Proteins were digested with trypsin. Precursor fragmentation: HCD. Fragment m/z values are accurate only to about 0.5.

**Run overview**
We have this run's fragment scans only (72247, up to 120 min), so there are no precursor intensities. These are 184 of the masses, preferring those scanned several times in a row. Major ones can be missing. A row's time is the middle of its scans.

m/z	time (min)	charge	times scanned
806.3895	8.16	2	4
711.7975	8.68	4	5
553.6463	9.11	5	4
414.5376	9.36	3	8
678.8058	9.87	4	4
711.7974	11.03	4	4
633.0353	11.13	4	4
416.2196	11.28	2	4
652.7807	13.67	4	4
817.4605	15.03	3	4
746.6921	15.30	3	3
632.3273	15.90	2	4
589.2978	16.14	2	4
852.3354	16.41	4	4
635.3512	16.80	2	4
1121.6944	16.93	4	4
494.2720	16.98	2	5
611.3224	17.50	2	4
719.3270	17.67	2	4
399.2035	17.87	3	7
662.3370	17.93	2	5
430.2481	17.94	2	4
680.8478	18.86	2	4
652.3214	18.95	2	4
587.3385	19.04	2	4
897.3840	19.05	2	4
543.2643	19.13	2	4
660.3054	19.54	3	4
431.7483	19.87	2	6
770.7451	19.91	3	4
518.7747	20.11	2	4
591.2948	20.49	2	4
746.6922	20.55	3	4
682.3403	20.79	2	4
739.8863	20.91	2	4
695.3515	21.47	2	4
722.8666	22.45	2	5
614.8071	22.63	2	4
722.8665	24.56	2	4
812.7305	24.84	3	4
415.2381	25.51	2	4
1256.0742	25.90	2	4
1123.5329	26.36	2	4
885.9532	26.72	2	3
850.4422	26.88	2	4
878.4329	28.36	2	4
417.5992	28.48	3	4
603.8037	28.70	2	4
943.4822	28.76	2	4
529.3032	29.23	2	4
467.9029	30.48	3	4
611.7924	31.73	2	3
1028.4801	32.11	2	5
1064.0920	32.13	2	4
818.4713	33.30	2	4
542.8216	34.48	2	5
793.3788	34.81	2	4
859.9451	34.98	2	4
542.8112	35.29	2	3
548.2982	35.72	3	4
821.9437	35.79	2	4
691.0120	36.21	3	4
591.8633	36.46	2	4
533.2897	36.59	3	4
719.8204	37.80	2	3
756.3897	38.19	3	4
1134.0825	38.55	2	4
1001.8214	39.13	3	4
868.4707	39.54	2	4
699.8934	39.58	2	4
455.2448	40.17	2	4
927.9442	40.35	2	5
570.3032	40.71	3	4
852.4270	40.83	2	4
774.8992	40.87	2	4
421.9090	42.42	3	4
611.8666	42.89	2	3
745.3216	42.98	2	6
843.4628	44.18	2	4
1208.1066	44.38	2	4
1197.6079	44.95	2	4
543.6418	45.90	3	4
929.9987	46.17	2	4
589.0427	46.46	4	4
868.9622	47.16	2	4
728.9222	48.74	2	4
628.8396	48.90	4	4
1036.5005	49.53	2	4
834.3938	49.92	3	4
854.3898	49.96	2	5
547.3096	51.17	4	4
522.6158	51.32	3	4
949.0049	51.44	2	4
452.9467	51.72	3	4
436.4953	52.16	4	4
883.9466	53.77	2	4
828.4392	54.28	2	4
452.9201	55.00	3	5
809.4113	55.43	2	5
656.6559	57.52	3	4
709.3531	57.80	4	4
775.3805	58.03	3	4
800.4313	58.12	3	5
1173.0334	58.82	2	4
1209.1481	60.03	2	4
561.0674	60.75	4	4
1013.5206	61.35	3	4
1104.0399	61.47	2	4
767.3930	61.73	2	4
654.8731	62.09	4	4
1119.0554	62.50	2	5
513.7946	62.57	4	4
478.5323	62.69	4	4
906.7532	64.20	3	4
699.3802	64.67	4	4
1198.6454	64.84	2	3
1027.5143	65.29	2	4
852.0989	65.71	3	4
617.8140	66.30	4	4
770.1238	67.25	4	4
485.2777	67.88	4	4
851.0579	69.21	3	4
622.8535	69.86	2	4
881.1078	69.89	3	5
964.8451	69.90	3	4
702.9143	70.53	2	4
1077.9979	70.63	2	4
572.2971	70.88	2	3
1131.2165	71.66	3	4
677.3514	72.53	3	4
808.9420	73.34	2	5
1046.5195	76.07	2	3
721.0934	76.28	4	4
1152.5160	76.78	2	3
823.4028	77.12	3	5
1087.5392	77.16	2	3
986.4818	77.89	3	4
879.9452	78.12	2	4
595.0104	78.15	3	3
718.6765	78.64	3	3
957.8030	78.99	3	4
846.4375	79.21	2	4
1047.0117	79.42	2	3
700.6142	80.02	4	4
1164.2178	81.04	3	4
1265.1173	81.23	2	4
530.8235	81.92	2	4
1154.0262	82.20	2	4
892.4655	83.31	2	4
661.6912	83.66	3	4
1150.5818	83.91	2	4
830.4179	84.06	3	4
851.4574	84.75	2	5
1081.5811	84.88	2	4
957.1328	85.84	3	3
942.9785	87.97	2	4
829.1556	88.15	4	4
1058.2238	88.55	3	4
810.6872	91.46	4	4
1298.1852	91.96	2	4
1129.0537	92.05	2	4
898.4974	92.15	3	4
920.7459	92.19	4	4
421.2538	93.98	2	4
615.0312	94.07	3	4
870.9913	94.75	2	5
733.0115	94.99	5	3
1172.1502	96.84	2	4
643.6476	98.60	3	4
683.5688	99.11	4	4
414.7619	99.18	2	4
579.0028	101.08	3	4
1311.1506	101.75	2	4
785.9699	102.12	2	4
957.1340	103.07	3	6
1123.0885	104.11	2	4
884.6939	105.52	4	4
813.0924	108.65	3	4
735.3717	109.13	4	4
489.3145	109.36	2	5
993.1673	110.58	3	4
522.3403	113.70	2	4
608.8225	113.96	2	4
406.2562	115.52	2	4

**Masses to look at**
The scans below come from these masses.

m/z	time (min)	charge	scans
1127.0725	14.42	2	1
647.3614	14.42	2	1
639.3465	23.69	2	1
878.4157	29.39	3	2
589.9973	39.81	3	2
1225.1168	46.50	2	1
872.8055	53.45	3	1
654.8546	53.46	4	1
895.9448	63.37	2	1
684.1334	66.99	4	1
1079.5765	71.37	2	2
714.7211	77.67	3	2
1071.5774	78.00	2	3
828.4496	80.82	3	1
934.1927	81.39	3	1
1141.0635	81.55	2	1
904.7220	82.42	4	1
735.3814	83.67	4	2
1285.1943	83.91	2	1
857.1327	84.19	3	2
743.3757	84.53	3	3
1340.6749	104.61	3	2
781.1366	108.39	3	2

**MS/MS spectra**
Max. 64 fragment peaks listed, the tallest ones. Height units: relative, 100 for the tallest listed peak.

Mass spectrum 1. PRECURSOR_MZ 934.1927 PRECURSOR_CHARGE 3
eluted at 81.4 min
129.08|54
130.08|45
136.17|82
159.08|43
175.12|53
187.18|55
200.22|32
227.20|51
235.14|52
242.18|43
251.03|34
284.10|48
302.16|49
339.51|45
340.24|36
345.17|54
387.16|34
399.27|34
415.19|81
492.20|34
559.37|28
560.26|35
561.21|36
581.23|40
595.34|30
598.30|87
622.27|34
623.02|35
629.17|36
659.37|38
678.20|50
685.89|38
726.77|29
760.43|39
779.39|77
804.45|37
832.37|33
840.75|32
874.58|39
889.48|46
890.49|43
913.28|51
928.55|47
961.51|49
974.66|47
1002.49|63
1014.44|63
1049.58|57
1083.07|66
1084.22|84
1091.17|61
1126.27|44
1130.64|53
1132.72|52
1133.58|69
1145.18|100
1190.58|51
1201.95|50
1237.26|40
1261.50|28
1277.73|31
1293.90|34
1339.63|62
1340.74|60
Assignment: ITLALAGFRQEDLEIQLEGTRLSVK (prob. 99%)
Peaks accounted for:
129.08,y1-H2O
187.18,a2
399.27,b4
760.43,y7
779.39,b14^2+
889.48,y8
928.55,prec-H2O^3+
1002.49,y9
1049.58,b19^2+
1130.64,y10
1145.18,y20^2+
1201.95,y21^2+
1237.26,y22^2+
1293.90,y23^2+

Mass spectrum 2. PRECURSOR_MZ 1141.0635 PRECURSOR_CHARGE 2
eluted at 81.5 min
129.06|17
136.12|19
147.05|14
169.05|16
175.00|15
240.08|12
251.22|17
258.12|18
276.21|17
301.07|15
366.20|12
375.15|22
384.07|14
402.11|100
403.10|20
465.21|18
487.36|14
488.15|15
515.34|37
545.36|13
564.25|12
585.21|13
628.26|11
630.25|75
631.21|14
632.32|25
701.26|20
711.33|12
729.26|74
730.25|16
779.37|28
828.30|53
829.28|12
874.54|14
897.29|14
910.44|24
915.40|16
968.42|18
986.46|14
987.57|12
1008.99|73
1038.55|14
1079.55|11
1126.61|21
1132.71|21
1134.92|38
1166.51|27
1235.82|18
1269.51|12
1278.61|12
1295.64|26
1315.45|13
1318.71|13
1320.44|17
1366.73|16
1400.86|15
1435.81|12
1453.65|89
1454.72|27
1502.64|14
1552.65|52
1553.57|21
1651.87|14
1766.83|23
Assignment: TYHLDVVSAEQQMFSGLVEK (prob. 99%)
Peaks accounted for:
129.06,y1-H2O
136.12,imm(Y)
147.05,y1
258.12,y2-H2O
276.21,y2
375.15,y3
384.07,b3-H2O
402.11,b3
403.10,b3 13C
488.15,y4
515.34,b4
545.36,y5
630.25,b5
631.21,b5 13C
632.32,y6
701.26,a6
711.33,b6-H2O
729.26,b6
730.25,b6 13C
779.37,y7
828.30,b7
829.28,b7 13C
897.29,b8-H2O or b16^2+
910.44,y8
915.40,b8
968.42,b9-H2O
986.46,b9
1008.99,y18^2+
1038.55,y9
1166.51,y10
1278.61,y11-NH3
1295.64,y11
1366.73,y12
1453.65,y13
1454.72,y13 13C
1502.64,b13
1552.65,y14
1553.57,y14 13C
1651.87,y15
1766.83,y16

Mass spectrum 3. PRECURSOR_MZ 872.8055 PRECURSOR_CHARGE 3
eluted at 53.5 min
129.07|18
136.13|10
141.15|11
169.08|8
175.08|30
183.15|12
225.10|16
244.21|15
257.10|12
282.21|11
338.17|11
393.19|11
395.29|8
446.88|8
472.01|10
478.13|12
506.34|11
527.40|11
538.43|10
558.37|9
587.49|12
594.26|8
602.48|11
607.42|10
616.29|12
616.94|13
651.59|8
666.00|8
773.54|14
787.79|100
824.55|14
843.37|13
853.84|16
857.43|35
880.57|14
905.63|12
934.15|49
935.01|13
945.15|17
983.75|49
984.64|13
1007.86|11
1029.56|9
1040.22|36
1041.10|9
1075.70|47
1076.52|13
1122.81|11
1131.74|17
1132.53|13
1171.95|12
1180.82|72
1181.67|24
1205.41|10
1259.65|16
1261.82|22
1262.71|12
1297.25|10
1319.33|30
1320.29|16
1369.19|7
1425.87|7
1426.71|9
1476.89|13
Assignment: AGQPIALVGSSGGQGRPSLYFEIRR (prob. 90%)
Peaks accounted for:
129.07,b2
136.13,imm(Y)
175.08,y1
257.10,b3
538.43,b6
787.79,y22^3+
905.63,y16^2+
934.15,y17^2+
983.75,y18^2+
1040.22,y19^2+
1075.70,y20^2+
1180.82,y22^2+ or y9

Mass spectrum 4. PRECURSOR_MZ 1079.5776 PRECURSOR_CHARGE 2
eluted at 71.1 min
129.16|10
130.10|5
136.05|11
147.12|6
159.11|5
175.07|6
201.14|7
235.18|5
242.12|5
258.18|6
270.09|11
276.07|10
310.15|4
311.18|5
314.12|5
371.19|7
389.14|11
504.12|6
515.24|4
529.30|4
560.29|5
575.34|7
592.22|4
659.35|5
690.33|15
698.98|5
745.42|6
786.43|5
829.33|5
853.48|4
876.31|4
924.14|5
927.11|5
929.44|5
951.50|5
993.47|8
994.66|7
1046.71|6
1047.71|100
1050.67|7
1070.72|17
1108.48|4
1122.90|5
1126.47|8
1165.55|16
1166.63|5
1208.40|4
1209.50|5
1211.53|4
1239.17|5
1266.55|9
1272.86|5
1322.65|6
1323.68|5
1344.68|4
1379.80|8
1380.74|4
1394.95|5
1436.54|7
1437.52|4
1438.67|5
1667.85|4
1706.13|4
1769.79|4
Assignment: GLVTPVLRDVDTLGM[Oxidation]ADIEK (prob. 99%)
Peaks accounted for:
129.16,y1-H2O
147.12,y1
242.12,a3
258.18,y2-H2O
270.09,b3
276.07,y2
389.14,y3
504.12,y4
575.34,y5
690.33,b13^2+
951.50,b9
993.47,y9
1050.67,b10
1070.72,prec-H2O^2+
1108.48,y10
1165.55,b11
1166.63,b11 13C
1266.55,b12
1322.65,y12
1323.68,y12 13C
1379.80,b13
1380.74,b13 13C
1436.54,b14
1437.52,b14 13C

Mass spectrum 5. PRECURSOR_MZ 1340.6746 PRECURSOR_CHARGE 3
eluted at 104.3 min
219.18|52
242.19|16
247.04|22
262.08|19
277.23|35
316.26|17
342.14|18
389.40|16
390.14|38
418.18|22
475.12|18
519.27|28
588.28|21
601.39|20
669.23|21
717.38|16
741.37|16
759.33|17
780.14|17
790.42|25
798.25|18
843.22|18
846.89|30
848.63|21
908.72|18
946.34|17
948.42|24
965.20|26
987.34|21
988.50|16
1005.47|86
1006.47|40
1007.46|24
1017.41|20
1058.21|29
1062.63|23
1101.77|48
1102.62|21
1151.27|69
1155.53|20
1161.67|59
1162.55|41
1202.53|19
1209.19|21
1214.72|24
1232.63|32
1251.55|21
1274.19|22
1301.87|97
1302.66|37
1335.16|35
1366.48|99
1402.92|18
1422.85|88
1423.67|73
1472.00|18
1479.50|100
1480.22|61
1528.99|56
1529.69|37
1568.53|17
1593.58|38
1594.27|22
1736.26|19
Assignment: FVSTN[Deamidated]GNLEVILEGEDVSGEIRTQEVANAASQVAAFPR at M+1 (prob. 65%); else FVSTNGN[Deamidated]LEVILEGEDVSGEIRTQEVANAASQVAAFPR at M+1 (prob. 15%); else FVSTNGNLEVILEGEDVSGEIRTQEVAN[Deamidated]AASQVAAFPR at M+1 (prob. 5%)
Peaks accounted for (first sequence):
219.18,a2
247.04,b2
316.26,b3-H2O
588.28,b11^2+
780.14,y15^2+
908.72,y17^2+
946.34,y9 or b9-NH3
965.20,y18^2+
1017.41,y10
1058.21,y20^2+
1062.63,b10 or y30^3+
1101.77,y21^2+
1151.27,y22^2+
1202.53,y12
1301.87,y25^2+ or y13
1366.48,y26^2+
1422.85,y27^2+
1479.50,y28^2+
1528.99,y29^2+
1593.58,y30^2+

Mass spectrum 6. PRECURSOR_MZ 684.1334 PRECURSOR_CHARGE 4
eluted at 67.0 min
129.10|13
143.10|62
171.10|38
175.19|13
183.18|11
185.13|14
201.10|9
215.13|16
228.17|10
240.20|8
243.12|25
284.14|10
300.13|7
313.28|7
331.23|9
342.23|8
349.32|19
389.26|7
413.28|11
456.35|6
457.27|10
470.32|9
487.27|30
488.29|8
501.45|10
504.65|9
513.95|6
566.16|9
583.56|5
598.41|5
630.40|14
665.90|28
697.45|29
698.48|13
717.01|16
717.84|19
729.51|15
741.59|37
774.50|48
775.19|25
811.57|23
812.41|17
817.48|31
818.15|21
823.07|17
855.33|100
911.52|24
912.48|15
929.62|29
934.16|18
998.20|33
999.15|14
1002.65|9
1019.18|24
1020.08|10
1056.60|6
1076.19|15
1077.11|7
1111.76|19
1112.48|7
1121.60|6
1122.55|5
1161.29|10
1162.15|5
Assignment: no peptide assigned

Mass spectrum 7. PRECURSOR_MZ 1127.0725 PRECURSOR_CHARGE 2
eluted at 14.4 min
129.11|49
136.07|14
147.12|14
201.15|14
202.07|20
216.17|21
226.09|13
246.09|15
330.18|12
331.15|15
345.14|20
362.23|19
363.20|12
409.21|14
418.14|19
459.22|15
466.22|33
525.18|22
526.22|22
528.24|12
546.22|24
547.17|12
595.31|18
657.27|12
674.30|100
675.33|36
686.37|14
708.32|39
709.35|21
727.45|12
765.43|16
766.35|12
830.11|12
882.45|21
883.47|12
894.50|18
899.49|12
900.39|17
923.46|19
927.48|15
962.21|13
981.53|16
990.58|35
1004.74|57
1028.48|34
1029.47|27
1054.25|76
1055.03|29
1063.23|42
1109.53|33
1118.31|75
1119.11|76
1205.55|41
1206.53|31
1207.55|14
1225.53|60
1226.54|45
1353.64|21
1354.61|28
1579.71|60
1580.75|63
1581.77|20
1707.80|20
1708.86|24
Assignment: KNSESKPKEPAFSPEEGYVK at M+2 (prob. 99%)
Peaks accounted for:
129.11,y1-H2O
136.07,imm(Y)
147.12,y1
226.09,b2-NH3
246.09,y2
330.18,b3
409.21,y3
459.22,b4
466.22,y4
528.24,b5-H2O
546.22,b5
595.31,y5
657.27,b6-NH3
674.30,b6
675.33,b6 13C
882.45,b8-NH3
883.47,b8-NH3 13C
899.49,b8
1028.48,b9
1029.47,b9 13C

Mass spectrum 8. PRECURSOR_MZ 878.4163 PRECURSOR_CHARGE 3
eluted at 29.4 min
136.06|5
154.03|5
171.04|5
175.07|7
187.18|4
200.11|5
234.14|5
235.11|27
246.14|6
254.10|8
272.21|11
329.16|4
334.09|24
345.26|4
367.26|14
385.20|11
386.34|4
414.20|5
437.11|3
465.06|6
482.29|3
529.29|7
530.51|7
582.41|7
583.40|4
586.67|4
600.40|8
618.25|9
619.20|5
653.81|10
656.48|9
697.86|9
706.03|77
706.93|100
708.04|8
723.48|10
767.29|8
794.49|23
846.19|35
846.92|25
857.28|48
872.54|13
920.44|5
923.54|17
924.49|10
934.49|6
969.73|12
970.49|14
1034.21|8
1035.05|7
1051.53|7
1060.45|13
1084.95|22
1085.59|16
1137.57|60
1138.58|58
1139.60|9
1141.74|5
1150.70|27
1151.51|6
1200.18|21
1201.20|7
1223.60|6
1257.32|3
Assignment: SM[Oxidation]VMTEAQKESTAYHEAGHAIIGR (prob. 99%)
Peaks accounted for:
136.06,imm(Y)
175.07,y1
235.11,b2
334.09,b3
345.26,y3
529.29,y5
706.03,b13^2+
723.48,y7
794.49,y8
846.92,b15-H2O^2+
872.54,prec-H2O^3+
920.44,b16^2+
923.54,y9
924.49,y9 13C
934.49,y17^2+
970.49,y18^2+
1060.45,y10
1084.95,y20^2+
1141.74,y21-H2O^2+
1150.70,y21^2+
1200.18,y22^2+
1223.60,y11

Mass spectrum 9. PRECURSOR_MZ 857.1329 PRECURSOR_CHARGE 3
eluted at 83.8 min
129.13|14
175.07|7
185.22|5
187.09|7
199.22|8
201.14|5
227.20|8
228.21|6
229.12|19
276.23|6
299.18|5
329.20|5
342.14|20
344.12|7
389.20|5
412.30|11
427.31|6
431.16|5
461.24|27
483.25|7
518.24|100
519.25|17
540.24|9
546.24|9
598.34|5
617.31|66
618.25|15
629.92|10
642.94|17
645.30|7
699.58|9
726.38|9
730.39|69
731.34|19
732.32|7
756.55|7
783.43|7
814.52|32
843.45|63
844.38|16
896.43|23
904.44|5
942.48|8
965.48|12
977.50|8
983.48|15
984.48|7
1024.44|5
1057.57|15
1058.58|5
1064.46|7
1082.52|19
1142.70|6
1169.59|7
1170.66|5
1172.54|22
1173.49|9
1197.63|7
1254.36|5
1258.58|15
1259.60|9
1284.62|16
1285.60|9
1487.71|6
Assignment: KVALQDAGLSVSDIDDVILVGGQTR (prob. 99%)
Peaks accounted for:
175.07,y1
276.23,y2
299.18,b3
412.30,b4
461.24,y4
518.24,y5
519.25,y5 13C
540.24,b5
617.31,y6
618.25,y6 13C
642.94,b13^2+
699.58,b14^2+
726.38,b7
730.39,y7
731.34,y7 13C
783.43,b8
814.52,b16^2+
843.45,y8
844.38,y8 13C
896.43,b9
942.48,y9
965.48,b10-H2O
977.50,b19^2+
983.48,b10
984.48,b10 13C
1057.57,y10
1058.58,y10 13C
1082.52,b11
1169.59,b12
1170.66,b12 13C
1172.54,y11
1173.49,y11 13C
1284.62,b13
1487.71,y14

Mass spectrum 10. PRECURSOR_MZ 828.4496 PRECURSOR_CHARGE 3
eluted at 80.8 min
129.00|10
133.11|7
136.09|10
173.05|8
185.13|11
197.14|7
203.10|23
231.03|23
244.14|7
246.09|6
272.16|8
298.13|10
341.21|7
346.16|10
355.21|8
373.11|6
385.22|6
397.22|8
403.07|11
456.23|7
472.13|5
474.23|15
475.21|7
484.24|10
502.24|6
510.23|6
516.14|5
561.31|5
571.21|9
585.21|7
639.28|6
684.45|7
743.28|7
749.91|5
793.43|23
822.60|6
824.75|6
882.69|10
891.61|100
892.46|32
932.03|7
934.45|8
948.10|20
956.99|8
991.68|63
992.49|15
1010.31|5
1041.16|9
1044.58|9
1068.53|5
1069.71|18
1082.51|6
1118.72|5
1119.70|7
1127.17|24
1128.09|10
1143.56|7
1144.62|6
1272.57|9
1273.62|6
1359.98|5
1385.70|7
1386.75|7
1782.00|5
Assignment: TEDGVSIPVTVIEVEANRVTQVK (prob. 99%)
Peaks accounted for:
129.00,y1-H2O
203.10,a2
231.03,b2
246.09,y2
346.16,b3
385.22,b4-H2O
403.07,b4
474.23,a5
484.24,b5-H2O
502.24,b5
571.21,b6-H2O
793.43,y14^2+
822.60,prec-H2O^3+
882.69,y16-H2O^2+
891.61,y16^2+
948.10,y17^2+
991.68,y18^2+
1041.16,y19^2+
1044.58,y9
1069.71,y20^2+
1119.70,b21^2+
1127.17,y21^2+
1143.56,y10
1272.57,y11
1273.62,y11 13C
1385.70,y12
1386.75,y12 13C
1782.00,y16

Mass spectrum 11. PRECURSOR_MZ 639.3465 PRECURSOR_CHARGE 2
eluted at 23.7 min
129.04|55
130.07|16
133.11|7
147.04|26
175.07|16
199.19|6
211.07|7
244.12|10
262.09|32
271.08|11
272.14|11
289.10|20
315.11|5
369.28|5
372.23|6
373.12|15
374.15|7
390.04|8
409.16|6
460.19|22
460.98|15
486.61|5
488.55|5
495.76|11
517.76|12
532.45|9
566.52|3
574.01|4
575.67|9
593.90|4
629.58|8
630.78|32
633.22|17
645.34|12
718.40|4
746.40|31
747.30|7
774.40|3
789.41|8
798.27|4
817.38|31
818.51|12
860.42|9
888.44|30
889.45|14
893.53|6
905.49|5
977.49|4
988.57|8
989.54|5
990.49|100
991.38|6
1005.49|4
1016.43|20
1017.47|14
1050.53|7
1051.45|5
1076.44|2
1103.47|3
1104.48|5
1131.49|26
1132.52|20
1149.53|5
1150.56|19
Assignment: ARYLELAAQDK (prob. 99%)
Peaks accounted for:
129.04,y1-H2O
147.04,y1
211.07,b2-NH3
244.12,y2-H2O
262.09,y2
373.12,b3-H2O or y3-NH3
390.04,y3
633.22,b5
645.34,y6
718.40,a6
746.40,b6
747.30,b6 13C
774.40,y7
789.41,a7
817.38,b7
818.51,b7 13C
860.42,a8
888.44,b8
889.45,b8 13C
988.57,a9
1016.43,b9
1017.47,b9 13C
1050.53,y9
1051.45,y9 13C
1103.47,a10
1131.49,b10
1132.52,b10 13C

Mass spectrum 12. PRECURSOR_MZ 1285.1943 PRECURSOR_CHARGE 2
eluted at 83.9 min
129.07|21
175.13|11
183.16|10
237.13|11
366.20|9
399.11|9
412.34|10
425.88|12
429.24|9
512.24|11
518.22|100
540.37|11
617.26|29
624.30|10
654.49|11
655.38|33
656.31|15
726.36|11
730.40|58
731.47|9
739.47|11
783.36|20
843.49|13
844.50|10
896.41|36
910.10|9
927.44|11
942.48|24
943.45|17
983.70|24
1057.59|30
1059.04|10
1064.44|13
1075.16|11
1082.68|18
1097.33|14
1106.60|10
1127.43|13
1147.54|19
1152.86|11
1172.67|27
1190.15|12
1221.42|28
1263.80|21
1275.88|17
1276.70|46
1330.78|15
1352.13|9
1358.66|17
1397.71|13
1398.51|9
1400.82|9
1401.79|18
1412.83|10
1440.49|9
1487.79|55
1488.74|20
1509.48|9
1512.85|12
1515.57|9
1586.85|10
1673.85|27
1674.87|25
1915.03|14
The same neutral mass as scan 9, at another charge and at about the same time. Recurring here: that scan's y5, y6, y7, y8, y9, y10, y11 and y14.
Assignment: KVALQDAGLSVSDIDDVILVGGQTR (prob. 99%)
Peaks accounted for:
175.13,y1
412.34,b4
512.24,a5
518.22,y5
540.37,b5
617.26,y6
655.38,b6
656.31,b6 13C
726.36,b7
730.40,y7
731.47,y7 13C
783.36,b8
843.49,y8
896.41,b9
942.48,y9
943.45,y9 13C
983.70,b10
1057.59,y10
1064.44,b11-H2O
1082.68,b11
1172.67,y11
1221.42,y24^2+
1397.71,b14
1400.82,y13
1487.79,y14
1488.74,y14 13C
1512.85,b15
1586.85,y15
1673.85,y16
1674.87,y16 13C
1915.03,y19

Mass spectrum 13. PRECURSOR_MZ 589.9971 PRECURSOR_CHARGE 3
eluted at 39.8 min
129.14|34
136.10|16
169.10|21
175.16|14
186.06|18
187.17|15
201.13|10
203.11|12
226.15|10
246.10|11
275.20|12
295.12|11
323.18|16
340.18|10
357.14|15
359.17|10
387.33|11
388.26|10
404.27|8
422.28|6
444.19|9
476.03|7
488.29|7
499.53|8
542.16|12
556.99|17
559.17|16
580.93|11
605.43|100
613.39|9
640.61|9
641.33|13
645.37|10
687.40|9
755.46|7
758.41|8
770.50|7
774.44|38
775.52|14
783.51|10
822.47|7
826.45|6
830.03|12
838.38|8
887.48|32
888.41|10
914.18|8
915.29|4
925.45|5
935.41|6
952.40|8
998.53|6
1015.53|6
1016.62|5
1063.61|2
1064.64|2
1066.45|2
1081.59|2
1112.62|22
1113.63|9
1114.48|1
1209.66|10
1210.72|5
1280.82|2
Assignment: GQK[Carbamyl]MAPPQISAEVLKK (prob. 85%)
Peaks accounted for:
129.14,y1-H2O
169.10,b2-NH3
186.06,b2
275.20,y2
340.18,b3-NH3
357.14,b3
388.26,y3
444.19,y8^2+
488.29,b4
542.16,b5-NH3
556.99,y10^2+
559.17,b5
605.43,y11^2+
641.33,b12^2+ or y12^2+
687.40,y6
774.44,y7
775.52,y7 13C
887.48,y8
888.41,y8 13C
998.53,y9-NH3
1015.53,y9
1016.62,y9 13C
1081.59,b10
1112.62,y10
1113.63,y10 13C
1209.66,y11
1210.72,y11 13C
1280.82,y12

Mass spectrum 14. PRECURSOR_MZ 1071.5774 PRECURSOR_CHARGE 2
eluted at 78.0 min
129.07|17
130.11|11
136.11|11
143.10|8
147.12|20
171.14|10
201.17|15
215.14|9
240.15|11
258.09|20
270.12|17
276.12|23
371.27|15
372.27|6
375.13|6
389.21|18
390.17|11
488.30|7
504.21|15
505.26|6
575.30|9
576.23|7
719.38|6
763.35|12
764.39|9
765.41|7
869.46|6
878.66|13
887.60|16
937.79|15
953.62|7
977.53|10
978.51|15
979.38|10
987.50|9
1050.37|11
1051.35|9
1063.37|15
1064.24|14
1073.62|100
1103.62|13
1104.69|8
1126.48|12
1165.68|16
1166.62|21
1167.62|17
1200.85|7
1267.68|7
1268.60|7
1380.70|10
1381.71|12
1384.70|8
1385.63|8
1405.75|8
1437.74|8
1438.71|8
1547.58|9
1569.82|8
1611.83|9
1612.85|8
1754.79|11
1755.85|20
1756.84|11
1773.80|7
Against scan 4, this peptide measures about 16.00 Da lighter. Shared peaks include scan 4's b3, b11, y1, y2, y3, y4 and y5. Shifted by that mass: that scan's y9 to 977.53.
Assignment: GLVTPVLRDVDTLGMADIEK (prob. 99%)
Peaks accounted for:
129.07,y1-H2O
143.10,a2
147.12,y1
171.14,b2
258.09,y2-H2O
270.12,b3
276.12,y2
371.27,b4
389.21,y3
504.21,y4
505.26,y4 13C
575.30,y5
763.35,y7
977.53,y9
1165.68,b11
1754.79,y16-NH3

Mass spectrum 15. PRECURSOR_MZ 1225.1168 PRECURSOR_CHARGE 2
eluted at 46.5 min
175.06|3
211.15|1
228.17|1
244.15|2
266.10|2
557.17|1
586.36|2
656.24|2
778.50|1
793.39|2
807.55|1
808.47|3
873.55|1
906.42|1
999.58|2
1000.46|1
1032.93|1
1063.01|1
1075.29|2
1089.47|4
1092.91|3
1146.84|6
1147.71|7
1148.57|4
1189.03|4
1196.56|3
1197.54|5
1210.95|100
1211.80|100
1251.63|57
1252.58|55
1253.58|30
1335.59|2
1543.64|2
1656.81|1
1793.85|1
Assignment: HQAYGVHLGQEDLQATDLNAIR (prob. 90%)
Peaks accounted for:
175.06,y1
266.10,b2
586.36,y5
656.24,b6
793.39,b7
873.55,y8
906.42,b8
1092.91,y20^2+
1147.71,y21-H2O^2+
1335.59,b12
1543.64,y14
1656.81,y15
1793.85,y16

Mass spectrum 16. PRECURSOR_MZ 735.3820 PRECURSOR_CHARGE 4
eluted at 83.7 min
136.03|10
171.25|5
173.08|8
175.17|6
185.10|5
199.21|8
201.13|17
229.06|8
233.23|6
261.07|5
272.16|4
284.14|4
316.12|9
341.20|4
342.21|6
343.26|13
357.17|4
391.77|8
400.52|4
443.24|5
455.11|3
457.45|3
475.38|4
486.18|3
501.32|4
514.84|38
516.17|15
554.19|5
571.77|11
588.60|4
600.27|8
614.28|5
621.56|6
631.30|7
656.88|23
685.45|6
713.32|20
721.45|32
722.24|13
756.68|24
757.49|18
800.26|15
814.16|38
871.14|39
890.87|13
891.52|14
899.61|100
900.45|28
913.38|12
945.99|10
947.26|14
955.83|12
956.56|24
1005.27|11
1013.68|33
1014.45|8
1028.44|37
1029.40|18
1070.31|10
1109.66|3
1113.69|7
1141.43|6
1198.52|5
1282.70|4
Assignment: VN[Deamidated]RDNISLDLGNNAEAVILREDMLPR (prob. 80%); else VNRDN[Deamidated]ISLDLGNNAEAVILREDMLPR (prob. 15%)
Too few site-determining ions to place the modification firmly.
Peaks accounted for (first sequence):
175.17,y1
272.16,y2
316.12,y5^2+
357.17,b6^2+
400.52,b7^2+
486.18,b4
514.84,b9^2+
516.17,y4
571.77,y9^2+ or b10^2+
600.27,b5
614.28,y5-NH3
631.30,y5
656.88,b12^2+ or y11^2+
713.32,b6
721.45,y12^2+
756.68,y13^2+
800.26,b7
814.16,y14^2+ or b15^2+
871.14,y15^2+
899.61,y16^2+
913.38,b8
955.83,y17^2+ or b18^2+
1013.68,y18^2+
1028.44,b9
1070.31,y19^2+
1113.69,y20^2+
1141.43,b10
1198.52,b11

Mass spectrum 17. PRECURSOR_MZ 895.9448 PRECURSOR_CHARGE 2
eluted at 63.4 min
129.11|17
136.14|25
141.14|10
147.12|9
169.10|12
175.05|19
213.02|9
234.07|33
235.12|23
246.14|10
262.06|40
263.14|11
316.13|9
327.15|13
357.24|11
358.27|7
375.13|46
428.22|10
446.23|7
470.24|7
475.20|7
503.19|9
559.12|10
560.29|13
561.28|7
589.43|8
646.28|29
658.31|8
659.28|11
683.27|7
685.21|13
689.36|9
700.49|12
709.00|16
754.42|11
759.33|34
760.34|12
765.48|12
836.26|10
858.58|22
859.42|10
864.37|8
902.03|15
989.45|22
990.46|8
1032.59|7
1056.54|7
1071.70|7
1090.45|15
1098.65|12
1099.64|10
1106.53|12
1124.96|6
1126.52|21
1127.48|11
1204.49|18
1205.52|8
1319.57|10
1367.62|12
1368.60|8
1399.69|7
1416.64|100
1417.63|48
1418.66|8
Assignment: NFLPDNTMVLGNTQAR (prob. 99%)
Peaks accounted for:
175.05,y1
234.07,a2
246.14,y2
262.06,b2
357.24,b3-H2O or y3-NH3
375.13,b3
475.20,y4
589.43,y5
646.28,y6
683.27,b6-H2O
709.00,y13^2+
759.33,y7
760.34,y7 13C
765.48,y14^2+
989.45,y9
990.46,y9 13C
1032.59,b9
1090.45,y10
1204.49,y11
1205.52,y11 13C
1319.57,y12
1416.64,y13

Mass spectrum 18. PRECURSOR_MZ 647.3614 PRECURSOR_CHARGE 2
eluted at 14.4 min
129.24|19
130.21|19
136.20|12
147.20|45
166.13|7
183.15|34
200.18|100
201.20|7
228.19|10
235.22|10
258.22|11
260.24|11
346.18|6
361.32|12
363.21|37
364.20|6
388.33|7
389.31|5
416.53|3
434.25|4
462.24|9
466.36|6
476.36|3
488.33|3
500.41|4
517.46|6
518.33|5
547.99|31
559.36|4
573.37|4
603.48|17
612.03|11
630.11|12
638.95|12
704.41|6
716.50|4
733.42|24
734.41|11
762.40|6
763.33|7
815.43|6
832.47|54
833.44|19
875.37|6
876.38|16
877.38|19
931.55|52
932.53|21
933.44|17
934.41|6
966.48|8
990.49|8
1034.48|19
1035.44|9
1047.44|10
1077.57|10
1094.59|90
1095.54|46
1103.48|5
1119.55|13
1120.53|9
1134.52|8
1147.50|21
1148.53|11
Assignment: AQYVVTRDTIK (prob. 99%)
Peaks accounted for:
136.20,imm(Y)
147.20,y1
183.15,b2-NH3
200.18,b2
260.24,y2
346.18,b3-NH3
361.32,y3
363.21,b3
364.20,b3 13C
434.25,a4
462.24,b4
466.36,y8^2+
476.36,y4
547.99,y9^2+
612.03,y10^2+
716.50,y6-NH3
733.42,y6
734.41,y6 13C
815.43,y7-NH3
832.47,y7
833.44,y7 13C
931.55,y8
932.53,y8 13C
1034.48,b9
1035.44,b9 13C
1077.57,y9-NH3
1094.59,y9
1095.54,y9 13C
1147.50,b10
1148.53,b10 13C

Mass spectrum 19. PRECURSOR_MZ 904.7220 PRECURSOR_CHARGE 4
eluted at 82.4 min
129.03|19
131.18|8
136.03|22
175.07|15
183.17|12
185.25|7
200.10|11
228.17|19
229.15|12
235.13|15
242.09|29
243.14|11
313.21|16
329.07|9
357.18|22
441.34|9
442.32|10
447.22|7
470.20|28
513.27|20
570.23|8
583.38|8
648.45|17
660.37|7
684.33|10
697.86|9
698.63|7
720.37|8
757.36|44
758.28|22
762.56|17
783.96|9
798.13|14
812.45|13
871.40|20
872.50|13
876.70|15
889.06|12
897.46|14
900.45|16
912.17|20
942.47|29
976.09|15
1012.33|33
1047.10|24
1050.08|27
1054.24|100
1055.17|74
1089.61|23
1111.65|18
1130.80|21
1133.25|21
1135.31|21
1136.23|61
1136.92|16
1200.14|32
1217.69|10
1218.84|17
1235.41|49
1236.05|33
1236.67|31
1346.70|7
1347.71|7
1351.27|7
Assignment: GAVEIIFKGHQDVEAAQAE[Methyl]YVEKFANPFPAAVR (prob. 75%); else GAVEIIFKGHQDVEAAQAEYVE[Methyl]KFANPFPAAVR (prob. 10%)
Too few site-determining ions to place the modification firmly.
Peaks accounted for (first sequence):
129.03,b2
136.03,imm(Y)
175.07,y1
200.10,a3
228.17,b3
357.18,b4
470.20,b5
513.27,y5
583.38,b6
648.45,b12^2+
660.37,y6
697.86,b13^2+
757.36,y7
758.28,y7 13C
762.56,b14^2+
798.13,b15^2+
871.40,y8
872.50,y8 13C
876.70,y15^2+
897.46,b17^2+ or b9-H2O
900.45,prec-H2O^4+
912.17,y16^2+
942.47,y9
976.09,y17^2+
1047.10,y19^2+
1089.61,y10
1111.65,y20^2+
1200.14,b22^2+
1217.69,y11
1218.84,y22^2+
1346.70,y12
1347.71,y12 13C
1351.27,y24^2+

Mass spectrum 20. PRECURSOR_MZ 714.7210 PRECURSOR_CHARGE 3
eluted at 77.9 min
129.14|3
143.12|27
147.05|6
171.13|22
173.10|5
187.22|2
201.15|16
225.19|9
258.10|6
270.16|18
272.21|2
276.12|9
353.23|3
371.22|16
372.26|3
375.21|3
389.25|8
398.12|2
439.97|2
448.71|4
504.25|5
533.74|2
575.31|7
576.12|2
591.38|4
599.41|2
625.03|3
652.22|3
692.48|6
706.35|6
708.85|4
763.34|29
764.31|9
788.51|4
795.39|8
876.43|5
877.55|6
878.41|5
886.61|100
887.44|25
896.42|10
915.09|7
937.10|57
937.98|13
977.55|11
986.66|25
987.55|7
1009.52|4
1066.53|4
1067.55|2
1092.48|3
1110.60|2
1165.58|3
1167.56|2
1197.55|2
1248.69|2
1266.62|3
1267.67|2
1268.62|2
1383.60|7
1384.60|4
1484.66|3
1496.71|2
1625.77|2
The same neutral mass as scan 14, in a different charge state and at about the same time. Shared peaks include scan 14's b11, y1, y2, y3, y4, y5, y7 and y9.
Assignment: GLVTPVLRDVDTLGMADIEK (prob. 99%)
Peaks accounted for:
129.14,y1-H2O
143.12,a2
147.05,y1
171.13,b2
258.10,y2-H2O
270.16,b3
276.12,y2
353.23,b4-H2O
371.22,b4
389.25,y3
504.25,y4
575.31,y5
576.12,y5 13C
706.35,y6
708.85,prec-H2O^3+
763.34,y7
764.31,y7 13C
788.51,y14^2+
876.43,y8
886.61,y16^2+
937.10,y17^2+
977.55,y9
986.66,y18^2+
1092.48,y10
1165.58,b11
1248.69,b12-H2O
1266.62,b12
1267.67,b12 13C

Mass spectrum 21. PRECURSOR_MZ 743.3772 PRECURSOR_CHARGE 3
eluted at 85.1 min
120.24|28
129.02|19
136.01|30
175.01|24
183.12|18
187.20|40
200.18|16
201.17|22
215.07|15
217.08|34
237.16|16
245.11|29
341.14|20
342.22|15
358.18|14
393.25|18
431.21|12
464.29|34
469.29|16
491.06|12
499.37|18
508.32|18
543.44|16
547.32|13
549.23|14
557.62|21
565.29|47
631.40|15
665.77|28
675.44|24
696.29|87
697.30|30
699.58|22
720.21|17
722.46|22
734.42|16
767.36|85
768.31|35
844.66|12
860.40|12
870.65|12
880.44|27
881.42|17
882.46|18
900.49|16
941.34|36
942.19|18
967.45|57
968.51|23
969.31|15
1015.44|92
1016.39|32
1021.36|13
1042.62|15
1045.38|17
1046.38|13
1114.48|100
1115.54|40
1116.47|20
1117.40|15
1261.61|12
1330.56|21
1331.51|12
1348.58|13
Assignment: RLAQTNSEDVFSLAMTAFAR (prob. 99%)
Peaks accounted for:
129.02,a1
136.01,b2^2+
175.01,y1
341.14,b3
393.25,y3
464.29,y4
469.29,b4
508.32,b9^2+
547.32,y5-H2O
557.62,y10^2+ or b10^2+
565.29,y5
631.40,b11^2+
665.77,b12-H2O^2+
696.29,y6
697.30,y6 13C
722.46,b13-H2O^2+
767.36,y7
768.31,y7 13C
880.44,y8
881.42,y8 13C
900.49,b8
967.45,y9
968.51,y9 13C
1015.44,b9
1016.39,b9 13C
1114.48,y10 or b10
1261.61,b11
1330.56,b12-H2O
1331.51,b12-H2O 13C
1348.58,b12

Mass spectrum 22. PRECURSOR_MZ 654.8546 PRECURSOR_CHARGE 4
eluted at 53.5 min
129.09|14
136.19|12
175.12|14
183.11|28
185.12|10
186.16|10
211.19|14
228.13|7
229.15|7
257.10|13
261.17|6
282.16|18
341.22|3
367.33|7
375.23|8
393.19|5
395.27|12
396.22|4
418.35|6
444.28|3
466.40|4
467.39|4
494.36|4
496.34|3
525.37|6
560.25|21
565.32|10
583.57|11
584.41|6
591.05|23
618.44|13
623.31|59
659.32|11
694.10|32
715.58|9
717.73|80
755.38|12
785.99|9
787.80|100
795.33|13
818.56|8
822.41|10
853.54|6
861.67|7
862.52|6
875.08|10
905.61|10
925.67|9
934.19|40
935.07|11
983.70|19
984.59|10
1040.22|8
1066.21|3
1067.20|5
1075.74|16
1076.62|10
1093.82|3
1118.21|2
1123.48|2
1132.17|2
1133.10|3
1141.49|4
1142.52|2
The same neutral mass as scan 3, in a different charge state and at about the same time. The peaks in common include scan 3's b3, y1, y16^2+, y17^2+, y18^2+, y19^2+, y20^2+ and y22^3+.
Assignment: AGQPIALVGSSGGQGRPSLYFEIRR (prob. 99%)
Peaks accounted for:
129.09,b2
136.19,imm(Y)
175.12,y1
229.15,a3
257.10,b3
444.28,y3
467.39,b5
591.05,y9^2+
623.31,y17^3+
694.10,y19^3+
717.73,y20^3+
755.38,y21^3+
787.80,y22^3+
818.56,y14^2+
905.61,y16^2+
934.19,y17^2+
983.70,y18^2+
1040.22,y19^2+
1075.74,y20^2+
1132.17,y21^2+

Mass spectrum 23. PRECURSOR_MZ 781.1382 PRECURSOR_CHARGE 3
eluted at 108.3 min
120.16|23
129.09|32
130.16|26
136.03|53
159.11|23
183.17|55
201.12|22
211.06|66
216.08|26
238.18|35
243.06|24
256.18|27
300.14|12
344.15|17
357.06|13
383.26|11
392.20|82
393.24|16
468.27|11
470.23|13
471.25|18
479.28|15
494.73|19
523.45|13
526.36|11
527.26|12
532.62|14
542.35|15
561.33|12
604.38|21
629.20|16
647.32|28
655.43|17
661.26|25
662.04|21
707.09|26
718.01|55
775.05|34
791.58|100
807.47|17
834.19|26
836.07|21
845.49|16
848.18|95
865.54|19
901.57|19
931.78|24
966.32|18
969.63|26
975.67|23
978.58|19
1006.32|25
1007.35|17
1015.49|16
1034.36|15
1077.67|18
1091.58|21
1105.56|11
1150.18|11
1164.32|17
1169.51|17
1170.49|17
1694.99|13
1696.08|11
Assignment: LRLSGKPLLLTELFLPASPLY (prob. 99%)
Peaks accounted for:
120.16,imm(F)
136.03,imm(Y)
383.26,b3
392.20,y3
393.24,y3 13C
470.23,b4
479.28,y4
527.26,b5
647.32,y6
655.43,b6
661.26,b12^2+
718.01,b13^2+
775.05,prec-H2O^3+
791.58,b14^2+
848.18,b15^2+
865.54,b8
975.67,b18^2+
978.58,b9
1091.58,b10
1694.99,b15
1696.08,b15 13C

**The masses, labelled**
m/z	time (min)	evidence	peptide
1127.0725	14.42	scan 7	KNSESKPKEPAFSPEEGYVK at M+2
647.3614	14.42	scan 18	AQYVVTRDTIK
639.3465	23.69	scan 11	ARYLELAAQDK
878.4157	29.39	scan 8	SM[Oxidation]VMTEAQKESTAYHEAGHAIIGR
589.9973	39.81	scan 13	GQK[Carbamyl]MAPPQISAEVLKK
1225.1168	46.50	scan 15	HQAYGVHLGQEDLQATDLNAIR
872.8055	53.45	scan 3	AGQPIALVGSSGGQGRPSLYFEIRR
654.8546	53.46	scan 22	AGQPIALVGSSGGQGRPSLYFEIRR
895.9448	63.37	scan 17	NFLPDNTMVLGNTQAR
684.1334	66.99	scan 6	not assigned
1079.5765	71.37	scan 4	GLVTPVLRDVDTLGM[Oxidation]ADIEK
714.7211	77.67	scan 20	GLVTPVLRDVDTLGMADIEK
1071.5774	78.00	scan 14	GLVTPVLRDVDTLGMADIEK
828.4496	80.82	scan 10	TEDGVSIPVTVIEVEANRVTQVK
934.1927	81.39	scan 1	ITLALAGFRQEDLEIQLEGTRLSVK
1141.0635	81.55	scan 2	TYHLDVVSAEQQMFSGLVEK
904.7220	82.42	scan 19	GAVEIIFKGHQDVEAAQAE[Methyl]YVEKFANPFPAAVR (site uncertain)
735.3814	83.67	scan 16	VN[Deamidated]RDNISLDLGNNAEAVILREDMLPR (site uncertain)
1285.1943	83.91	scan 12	KVALQDAGLSVSDIDDVILVGGQTR
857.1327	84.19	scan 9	KVALQDAGLSVSDIDDVILVGGQTR
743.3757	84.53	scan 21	RLAQTNSEDVFSLAMTAFAR
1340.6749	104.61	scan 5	FVSTN[Deamidated]GNLEVILEGEDVSGEIRTQEVANAASQVAAFPR at M+1 (uncertain)
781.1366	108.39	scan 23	LRLSGKPLLLTELFLPASPLY